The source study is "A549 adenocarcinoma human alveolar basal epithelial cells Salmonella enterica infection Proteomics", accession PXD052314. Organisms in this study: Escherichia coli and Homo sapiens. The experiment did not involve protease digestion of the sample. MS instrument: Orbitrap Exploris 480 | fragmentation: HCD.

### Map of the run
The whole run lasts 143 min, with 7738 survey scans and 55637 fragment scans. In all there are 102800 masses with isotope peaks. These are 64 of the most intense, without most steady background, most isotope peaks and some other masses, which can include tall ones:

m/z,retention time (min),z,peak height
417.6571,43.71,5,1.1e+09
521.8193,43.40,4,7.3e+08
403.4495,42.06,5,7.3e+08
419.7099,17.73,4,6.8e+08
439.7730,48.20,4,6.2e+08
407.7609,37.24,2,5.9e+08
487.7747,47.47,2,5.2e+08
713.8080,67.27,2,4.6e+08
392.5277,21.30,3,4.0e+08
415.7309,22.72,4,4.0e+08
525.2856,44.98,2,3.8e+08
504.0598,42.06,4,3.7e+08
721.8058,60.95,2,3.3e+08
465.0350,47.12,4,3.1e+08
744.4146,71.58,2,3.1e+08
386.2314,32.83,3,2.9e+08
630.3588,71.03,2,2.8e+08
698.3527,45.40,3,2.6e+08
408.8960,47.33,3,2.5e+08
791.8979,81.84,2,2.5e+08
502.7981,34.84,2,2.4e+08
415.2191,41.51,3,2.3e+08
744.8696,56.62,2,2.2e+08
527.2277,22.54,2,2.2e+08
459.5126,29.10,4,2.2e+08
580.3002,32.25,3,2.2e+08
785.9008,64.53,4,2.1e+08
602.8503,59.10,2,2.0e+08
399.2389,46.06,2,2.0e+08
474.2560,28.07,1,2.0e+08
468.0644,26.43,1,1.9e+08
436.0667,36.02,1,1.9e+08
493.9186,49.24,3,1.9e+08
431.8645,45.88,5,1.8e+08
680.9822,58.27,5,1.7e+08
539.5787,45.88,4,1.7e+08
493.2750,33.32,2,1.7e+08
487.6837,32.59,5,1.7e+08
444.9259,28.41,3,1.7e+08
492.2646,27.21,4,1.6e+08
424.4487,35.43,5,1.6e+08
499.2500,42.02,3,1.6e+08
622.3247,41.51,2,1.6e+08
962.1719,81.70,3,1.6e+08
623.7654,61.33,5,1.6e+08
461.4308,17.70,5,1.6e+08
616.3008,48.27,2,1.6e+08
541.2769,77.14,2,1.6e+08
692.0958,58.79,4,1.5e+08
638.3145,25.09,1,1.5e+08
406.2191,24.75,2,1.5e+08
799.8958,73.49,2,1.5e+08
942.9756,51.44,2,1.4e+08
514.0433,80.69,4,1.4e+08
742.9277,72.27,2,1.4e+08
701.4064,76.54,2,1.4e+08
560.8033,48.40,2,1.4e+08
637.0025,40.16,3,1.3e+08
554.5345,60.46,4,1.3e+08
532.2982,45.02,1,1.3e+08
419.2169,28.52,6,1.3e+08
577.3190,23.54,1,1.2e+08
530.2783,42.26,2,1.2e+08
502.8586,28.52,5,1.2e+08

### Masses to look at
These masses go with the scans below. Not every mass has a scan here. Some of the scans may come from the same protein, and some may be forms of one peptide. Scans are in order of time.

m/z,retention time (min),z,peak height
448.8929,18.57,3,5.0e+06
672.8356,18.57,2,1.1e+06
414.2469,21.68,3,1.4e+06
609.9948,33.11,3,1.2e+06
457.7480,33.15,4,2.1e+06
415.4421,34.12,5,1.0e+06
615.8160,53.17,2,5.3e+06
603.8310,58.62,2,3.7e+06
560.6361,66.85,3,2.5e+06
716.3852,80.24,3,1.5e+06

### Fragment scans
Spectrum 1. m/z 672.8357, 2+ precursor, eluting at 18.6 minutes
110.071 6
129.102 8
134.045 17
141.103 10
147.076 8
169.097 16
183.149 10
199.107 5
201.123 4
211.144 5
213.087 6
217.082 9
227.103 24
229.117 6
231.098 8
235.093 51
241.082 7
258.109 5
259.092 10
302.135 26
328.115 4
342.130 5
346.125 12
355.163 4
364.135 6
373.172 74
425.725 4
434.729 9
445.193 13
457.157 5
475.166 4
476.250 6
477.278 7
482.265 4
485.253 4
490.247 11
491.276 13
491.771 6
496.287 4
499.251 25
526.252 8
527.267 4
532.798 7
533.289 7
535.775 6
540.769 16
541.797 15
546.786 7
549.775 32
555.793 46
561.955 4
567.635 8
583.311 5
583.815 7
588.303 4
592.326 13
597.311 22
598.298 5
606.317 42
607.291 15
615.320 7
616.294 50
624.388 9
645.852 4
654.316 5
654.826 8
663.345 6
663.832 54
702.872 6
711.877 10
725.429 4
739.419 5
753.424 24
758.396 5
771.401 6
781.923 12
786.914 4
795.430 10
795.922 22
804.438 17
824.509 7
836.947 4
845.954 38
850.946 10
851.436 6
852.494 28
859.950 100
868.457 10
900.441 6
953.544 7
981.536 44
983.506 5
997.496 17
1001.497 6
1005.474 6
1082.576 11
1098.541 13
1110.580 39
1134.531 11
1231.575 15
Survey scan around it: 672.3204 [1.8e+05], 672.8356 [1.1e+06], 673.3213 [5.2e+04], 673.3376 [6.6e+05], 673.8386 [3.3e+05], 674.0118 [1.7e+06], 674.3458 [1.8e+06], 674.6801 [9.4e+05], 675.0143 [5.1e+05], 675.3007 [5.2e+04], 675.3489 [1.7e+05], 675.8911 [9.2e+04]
Candidate: LPERKEVEETD
Confidence: 0.99
Could also be: none in contention
From: DnaJ homolog subfamily A member 1 (DNAJA1, P31689)
Assignments:
mz,ion
134.045,y1+
235.093,y2+
364.135,y3+
1134.531,y9+
1231.575,y10+
616.294,y10++
211.144,b2+
496.287,b4+
624.388,b5+
753.424,b6+
852.494,b7+
981.536,b8+
491.276,b8++
1110.580,b9+
555.793,b9++
606.317,b10++
217.082,y2-H2O+
346.125,y3-H2O+
475.166,y4-H2O+
607.291,y10-H2O++
482.265,b8-H2O++
546.786,b9-H2O++
597.311,b10-H2O++
183.149,a2+
725.429,a6+
953.544,a8+
663.832,prec-H2O++

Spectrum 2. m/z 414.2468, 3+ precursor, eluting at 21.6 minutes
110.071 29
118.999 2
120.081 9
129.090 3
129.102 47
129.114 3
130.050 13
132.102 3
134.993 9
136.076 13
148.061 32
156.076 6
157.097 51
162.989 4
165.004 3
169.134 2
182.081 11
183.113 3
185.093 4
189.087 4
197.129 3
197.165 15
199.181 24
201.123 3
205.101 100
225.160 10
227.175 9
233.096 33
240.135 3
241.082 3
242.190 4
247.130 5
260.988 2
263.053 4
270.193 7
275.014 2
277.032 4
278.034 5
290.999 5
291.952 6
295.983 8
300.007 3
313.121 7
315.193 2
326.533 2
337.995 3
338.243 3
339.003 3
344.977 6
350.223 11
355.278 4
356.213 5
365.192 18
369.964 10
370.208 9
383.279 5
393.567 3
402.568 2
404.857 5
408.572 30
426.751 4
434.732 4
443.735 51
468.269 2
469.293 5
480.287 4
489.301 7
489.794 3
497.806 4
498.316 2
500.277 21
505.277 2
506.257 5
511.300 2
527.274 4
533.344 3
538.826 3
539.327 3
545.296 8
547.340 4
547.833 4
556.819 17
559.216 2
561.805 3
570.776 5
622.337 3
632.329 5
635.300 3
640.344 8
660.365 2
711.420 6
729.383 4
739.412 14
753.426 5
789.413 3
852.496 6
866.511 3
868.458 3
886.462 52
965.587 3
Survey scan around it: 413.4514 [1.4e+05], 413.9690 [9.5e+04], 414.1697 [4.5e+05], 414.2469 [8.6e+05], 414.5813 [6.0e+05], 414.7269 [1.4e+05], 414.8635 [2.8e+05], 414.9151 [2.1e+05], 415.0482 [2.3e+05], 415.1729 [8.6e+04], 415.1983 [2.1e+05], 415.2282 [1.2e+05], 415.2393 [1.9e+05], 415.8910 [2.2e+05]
Candidate: KLLPERKEVE
Confidence: 0.99
Could also be: none in contention
From: DnaJ homolog subfamily A member 1 (DNAJA1, P31689)
Assignments:
mz,ion
148.061,y1+
247.130,y2+
660.365,y5+
789.413,y6+
886.462,y7+
443.735,y7++
500.277,y8++
556.819,y9++
242.190,b2+
497.806,b8++
547.340,b9++
130.050,y1-H2O+
868.458,y7-H2O+
434.732,y7-H2O++
225.160,b2-NH3+
338.243,b3-NH3+
169.134,b3-H2O++
538.826,b9-NH3++
408.572,prec-NH3+++
511.300,int PERK
640.344,int PERKE
739.412,int PERKEV
129.114,R immonium
539.327,b9-NH3++ 13C

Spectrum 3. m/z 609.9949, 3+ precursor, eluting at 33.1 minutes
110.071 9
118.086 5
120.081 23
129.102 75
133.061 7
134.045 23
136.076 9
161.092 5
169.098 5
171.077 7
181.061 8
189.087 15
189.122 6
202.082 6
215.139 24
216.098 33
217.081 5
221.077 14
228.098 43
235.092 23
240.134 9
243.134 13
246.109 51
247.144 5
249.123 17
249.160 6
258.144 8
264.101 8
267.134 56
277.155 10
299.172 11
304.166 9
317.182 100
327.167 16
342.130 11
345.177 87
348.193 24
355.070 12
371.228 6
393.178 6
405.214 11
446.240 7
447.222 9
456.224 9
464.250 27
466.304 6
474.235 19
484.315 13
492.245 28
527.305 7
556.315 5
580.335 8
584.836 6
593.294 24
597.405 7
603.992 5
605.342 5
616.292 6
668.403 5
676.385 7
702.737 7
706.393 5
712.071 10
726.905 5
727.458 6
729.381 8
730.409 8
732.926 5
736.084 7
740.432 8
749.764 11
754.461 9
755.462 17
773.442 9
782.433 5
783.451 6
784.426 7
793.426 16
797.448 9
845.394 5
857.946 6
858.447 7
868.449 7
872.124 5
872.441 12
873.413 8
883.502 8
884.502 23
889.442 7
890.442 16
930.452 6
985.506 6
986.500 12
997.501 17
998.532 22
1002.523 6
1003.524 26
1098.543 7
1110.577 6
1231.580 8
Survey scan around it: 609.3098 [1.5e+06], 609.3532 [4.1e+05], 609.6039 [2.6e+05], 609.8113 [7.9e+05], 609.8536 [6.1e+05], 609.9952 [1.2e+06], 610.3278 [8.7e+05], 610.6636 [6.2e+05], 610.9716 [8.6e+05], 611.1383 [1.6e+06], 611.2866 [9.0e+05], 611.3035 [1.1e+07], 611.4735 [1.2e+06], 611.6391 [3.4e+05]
Relative to scan 1, this peptide measures about 483.31 Da heavier. Shared peaks include scan 1's y1+, y2+, y10+ and y10++. Shifted by that mass, divided by the ion's charge: that scan's b8++ to 732.926 (b12++ here), b9++ to 797.448 (b13++ here).
Candidate: LEKLLPERKEVEETD
Confidence: 0.90
Could also be: none in contention
From: DnaJ homolog subfamily A member 1 (DNAJA1, P31689)
Assignments:
mz,ion
134.045,y1+
235.092,y2+
1231.580,y10+
616.292,y10++
729.381,y12++
793.426,y13++
857.946,y14++
243.134,b2+
371.228,b3+
484.315,b4+
668.403,b11++
732.926,b12++
797.448,b13++
217.081,y2-H2O+
784.426,y13-H2O++
466.304,b4-H2O+
215.139,a2+
603.992,prec-H2O+++
858.447,y14++ 13C
Probable second peptide in the scan: SQIGRIVENSD, charge 2, m/z 609.31; its peaks: b2+ 216.098, y2+ 221.077, b7+ 754.461, b8+ 883.502, y8+ 889.442, y9+ 1002.523

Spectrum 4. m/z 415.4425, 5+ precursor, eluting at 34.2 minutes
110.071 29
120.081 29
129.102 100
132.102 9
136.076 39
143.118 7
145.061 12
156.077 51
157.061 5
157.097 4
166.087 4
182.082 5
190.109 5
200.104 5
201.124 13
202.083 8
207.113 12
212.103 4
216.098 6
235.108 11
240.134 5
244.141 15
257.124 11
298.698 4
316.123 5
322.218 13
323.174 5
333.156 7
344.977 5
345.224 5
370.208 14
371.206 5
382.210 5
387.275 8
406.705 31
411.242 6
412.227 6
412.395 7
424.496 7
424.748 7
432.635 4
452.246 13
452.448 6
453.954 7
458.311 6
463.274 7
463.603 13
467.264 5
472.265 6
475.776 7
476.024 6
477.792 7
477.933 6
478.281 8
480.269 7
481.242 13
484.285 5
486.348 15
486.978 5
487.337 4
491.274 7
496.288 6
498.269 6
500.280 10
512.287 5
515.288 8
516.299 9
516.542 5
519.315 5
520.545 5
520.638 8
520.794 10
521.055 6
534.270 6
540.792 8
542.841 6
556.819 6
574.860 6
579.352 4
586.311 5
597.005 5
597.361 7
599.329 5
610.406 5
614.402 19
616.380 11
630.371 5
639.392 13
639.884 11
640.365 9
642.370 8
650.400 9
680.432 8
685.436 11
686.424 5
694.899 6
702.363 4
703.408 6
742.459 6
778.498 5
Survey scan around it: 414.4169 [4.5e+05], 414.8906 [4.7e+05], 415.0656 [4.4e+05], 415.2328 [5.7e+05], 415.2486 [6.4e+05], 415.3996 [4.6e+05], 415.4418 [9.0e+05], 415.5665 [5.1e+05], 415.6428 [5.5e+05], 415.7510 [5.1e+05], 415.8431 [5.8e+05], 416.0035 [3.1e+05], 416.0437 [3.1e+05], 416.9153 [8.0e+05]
Candidate: GVKPNATQEELKKAYRKL
Confidence: 0.95
Could also be: none in contention
From: DnaJ homolog subfamily A member 1 (DNAJA1, P31689)
Assignments:
mz,ion
132.102,y1+
650.400,y5+
778.498,y6+
574.860,y9++
639.392,y10++
703.408,y11++
597.005,y15+++
157.097,b2+
496.288,b5+
630.371,y10-H2O++
694.899,y11-NH3++
478.281,b5-H2O+
240.134,b5-NH3++
129.102,a2+
136.076,Y immonium
Probable second peptide in the scan: SGAQVRVL, charge 2, m/z 415.25; its peaks: b2+ 145.061, b3+ 216.098, b6+ 599.329, y5+ 614.402, y6+ 685.436, y7+ 742.459

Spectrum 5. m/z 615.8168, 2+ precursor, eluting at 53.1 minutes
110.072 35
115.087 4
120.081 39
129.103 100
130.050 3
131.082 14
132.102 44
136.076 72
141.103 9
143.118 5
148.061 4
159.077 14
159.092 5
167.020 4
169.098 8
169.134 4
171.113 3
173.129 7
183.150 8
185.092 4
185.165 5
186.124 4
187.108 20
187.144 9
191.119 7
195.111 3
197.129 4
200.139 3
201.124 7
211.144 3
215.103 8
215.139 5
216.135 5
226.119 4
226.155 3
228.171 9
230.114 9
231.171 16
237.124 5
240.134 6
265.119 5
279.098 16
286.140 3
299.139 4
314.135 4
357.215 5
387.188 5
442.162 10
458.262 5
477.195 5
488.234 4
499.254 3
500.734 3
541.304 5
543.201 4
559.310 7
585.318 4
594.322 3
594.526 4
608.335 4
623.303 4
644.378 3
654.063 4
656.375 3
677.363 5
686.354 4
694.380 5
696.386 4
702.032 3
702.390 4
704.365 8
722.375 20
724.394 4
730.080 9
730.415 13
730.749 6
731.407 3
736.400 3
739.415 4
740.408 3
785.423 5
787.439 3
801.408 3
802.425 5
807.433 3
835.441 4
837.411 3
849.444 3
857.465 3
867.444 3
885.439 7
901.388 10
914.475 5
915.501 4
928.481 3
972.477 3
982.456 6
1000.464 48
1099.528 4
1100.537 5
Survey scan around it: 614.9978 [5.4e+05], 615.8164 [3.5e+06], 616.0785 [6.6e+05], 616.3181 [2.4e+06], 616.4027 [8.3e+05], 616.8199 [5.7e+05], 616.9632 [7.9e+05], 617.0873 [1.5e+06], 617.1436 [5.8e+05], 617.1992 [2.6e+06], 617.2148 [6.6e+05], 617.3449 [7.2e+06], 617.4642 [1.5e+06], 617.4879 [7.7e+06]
Candidate: VKETTYYDVL
Confidence: 0.99
Could also be: none in contention
From: DnaJ homolog subfamily A member 1 (DNAJA1, P31689)
Assignments:
mz,ion
132.102,y1+
231.171,y2+
228.171,b2+
357.215,b3+
458.262,b4+
559.310,b5+
722.375,b6+
885.439,b7+
1000.464,b8+
500.734,b8++
1099.528,b9+
211.144,b2-NH3+
541.304,b5-H2O+
704.365,b6-H2O+
982.456,b8-H2O+
694.380,a6+
442.162,int YYD
136.076,Y immonium
1100.537,b9+ 13C

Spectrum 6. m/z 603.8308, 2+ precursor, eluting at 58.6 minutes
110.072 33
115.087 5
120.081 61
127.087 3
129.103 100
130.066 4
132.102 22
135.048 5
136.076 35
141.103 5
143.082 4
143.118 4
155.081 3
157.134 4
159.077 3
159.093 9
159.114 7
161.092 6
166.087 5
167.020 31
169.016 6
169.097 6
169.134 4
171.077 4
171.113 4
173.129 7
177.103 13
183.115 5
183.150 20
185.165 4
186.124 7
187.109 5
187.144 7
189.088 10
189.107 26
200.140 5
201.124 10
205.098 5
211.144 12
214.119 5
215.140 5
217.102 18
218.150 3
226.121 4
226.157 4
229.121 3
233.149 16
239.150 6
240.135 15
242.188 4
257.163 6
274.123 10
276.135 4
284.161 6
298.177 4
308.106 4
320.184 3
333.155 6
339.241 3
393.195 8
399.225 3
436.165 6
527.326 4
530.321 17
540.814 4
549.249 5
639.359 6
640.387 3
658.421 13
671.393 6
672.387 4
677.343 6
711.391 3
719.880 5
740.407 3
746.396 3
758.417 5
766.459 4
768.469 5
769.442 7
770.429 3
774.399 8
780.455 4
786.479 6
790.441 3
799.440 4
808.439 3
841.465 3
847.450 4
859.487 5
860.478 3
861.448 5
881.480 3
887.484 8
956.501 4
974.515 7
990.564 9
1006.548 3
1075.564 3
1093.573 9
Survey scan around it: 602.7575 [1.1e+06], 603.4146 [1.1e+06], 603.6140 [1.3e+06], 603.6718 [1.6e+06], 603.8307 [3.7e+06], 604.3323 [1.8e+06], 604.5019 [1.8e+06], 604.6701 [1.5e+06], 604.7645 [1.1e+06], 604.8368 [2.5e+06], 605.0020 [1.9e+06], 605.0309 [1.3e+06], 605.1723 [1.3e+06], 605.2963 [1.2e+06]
Candidate: LCGFQKPISTL
Confidence: 0.99
Could also be: none in contention
From: DnaJ homolog subfamily A member 1 (DNAJA1, P31689)
Assignments:
mz,ion
132.102,y1+
233.149,y2+
320.184,y3+
530.321,y5+
658.421,y6+
786.479,y7+
990.564,y9+
1093.573,y10+
217.102,b2+
274.123,b3+
549.249,b5+
677.343,b6+
774.399,b7+
887.484,b8+
974.515,b9+
1075.564,b10+
215.140,y2-H2O+
768.469,y7-H2O+
769.442,y7-NH3+
956.501,b9-H2O+
189.107,a2+
859.487,a8+
298.177,int PIS
308.106,int CGF
333.155,int GFQ
339.241,int KPI
399.225,int PIST
436.165,int CGFQ
120.081,F immonium

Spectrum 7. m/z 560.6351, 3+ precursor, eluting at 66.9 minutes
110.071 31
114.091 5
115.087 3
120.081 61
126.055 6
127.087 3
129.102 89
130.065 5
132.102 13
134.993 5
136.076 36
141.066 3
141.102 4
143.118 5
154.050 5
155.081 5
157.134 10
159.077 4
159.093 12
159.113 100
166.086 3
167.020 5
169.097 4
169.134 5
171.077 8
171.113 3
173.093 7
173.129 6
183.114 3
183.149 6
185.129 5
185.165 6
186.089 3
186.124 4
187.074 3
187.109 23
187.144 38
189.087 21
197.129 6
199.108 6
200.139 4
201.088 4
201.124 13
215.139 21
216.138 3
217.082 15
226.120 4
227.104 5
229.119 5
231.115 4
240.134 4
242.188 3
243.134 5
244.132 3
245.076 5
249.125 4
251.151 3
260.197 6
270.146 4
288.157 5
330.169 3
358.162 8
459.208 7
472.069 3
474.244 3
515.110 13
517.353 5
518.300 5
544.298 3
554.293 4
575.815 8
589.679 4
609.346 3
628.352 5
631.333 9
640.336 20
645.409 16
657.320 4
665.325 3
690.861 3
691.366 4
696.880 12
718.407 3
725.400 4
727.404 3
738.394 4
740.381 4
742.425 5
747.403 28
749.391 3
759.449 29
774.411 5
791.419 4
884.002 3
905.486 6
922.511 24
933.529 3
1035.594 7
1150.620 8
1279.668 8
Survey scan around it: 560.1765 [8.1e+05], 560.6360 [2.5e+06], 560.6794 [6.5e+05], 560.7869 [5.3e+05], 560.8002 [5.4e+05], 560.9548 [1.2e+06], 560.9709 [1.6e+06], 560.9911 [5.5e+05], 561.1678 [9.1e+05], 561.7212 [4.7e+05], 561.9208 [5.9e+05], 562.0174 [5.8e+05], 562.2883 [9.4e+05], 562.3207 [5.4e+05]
Candidate: SVTLEDLYNGATRKL
Confidence: 0.99
Could also be: none in contention
From: DnaJ homolog subfamily A member 1 (DNAJA1, P31689)
Assignments:
mz,ion
132.102,y1+
260.197,y2+
645.409,y6+
759.449,y7+
922.511,y8+
1035.594,y9+
518.300,y9++
1150.620,y10+
575.815,y10++
1279.668,y11+
640.336,y11++
696.880,y12++
747.403,y13++
187.109,b2+
288.157,b3+
114.091,y1-H2O+
242.188,y2-H2O+
200.139,y3-NH3++
742.425,y7-NH3+
905.486,y8-NH3+
631.333,y11-H2O++
738.394,y13-H2O++
169.097,b2-H2O+
270.146,b3-H2O+
740.381,b7-H2O+
159.113,a2+
358.162,int LED
459.208,int TLED
136.076,Y immonium

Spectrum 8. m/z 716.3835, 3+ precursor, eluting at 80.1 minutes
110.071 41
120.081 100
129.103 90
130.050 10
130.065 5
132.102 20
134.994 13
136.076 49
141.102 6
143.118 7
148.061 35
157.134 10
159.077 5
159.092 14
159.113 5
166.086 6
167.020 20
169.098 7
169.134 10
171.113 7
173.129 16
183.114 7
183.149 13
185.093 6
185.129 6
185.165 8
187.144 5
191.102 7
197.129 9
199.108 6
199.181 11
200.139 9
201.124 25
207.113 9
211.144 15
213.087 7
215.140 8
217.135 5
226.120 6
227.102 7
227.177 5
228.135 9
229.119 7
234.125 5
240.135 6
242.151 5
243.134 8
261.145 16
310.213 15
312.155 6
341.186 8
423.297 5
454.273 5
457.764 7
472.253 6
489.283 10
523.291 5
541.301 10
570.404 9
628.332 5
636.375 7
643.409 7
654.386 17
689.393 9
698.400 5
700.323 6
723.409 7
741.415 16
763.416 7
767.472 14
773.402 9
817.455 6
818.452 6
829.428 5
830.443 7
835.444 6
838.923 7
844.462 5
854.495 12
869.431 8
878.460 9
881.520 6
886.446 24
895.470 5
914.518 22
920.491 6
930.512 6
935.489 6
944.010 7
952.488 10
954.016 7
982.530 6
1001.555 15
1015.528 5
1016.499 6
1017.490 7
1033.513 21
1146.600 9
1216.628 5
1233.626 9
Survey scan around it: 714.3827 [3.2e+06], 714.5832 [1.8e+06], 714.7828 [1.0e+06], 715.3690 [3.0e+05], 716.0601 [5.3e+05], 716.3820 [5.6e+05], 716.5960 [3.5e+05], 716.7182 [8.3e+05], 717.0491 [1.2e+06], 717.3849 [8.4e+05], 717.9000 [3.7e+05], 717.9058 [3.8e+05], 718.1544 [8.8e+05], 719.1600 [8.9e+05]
Candidate: KVNFPENGFLSPDKLSLLE
Confidence: 0.99
Could also be: none in contention
From: DnaJ homolog subfamily A member 1 (DNAJA1, P31689)
Assignments:
mz,ion
148.061,y1+
261.145,y2+
914.518,y8+
457.764,y8++
1001.555,y9+
489.283,b4+
829.428,b7+
886.446,b8+
1033.513,b9+
1146.600,b10+
1233.626,b11+
944.010,b17++
130.050,y1-H2O+
243.134,y2-H2O+
211.144,b2-NH3+
472.253,b4-NH3+
1016.499,b9-NH3+
835.444,b15-NH3++
878.460,b16-H2O++
935.489,b17-NH3++
341.186,int PDK
541.301,int PDKLS
654.386,int PDKLSL
120.081,F immonium

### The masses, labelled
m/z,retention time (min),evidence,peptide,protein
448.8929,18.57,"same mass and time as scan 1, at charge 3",LPERKEVEETD,DNAJA1
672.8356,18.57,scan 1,LPERKEVEETD,DNAJA1
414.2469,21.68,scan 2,KLLPERKEVE,DNAJA1
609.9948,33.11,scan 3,LEKLLPERKEVEETD,DNAJA1
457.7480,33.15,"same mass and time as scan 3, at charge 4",LEKLLPERKEVEETD,DNAJA1
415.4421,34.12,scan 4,GVKPNATQEELKKAYRKL,DNAJA1
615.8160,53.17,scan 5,VKETTYYDVL,DNAJA1
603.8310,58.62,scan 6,LCGFQKPISTL,DNAJA1
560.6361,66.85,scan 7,SVTLEDLYNGATRKL,DNAJA1
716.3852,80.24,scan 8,KVNFPENGFLSPDKLSLLE,DNAJA1

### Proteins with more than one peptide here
- Scans 1, 2, 3, 4, 5, 6, 7 and 8: 8 peptides of DnaJ homolog subfamily A member 1 (DNAJA1, P31689). These scans cover residues 2-29, 112-126, 270-280 and 325-356 of its 397 residues.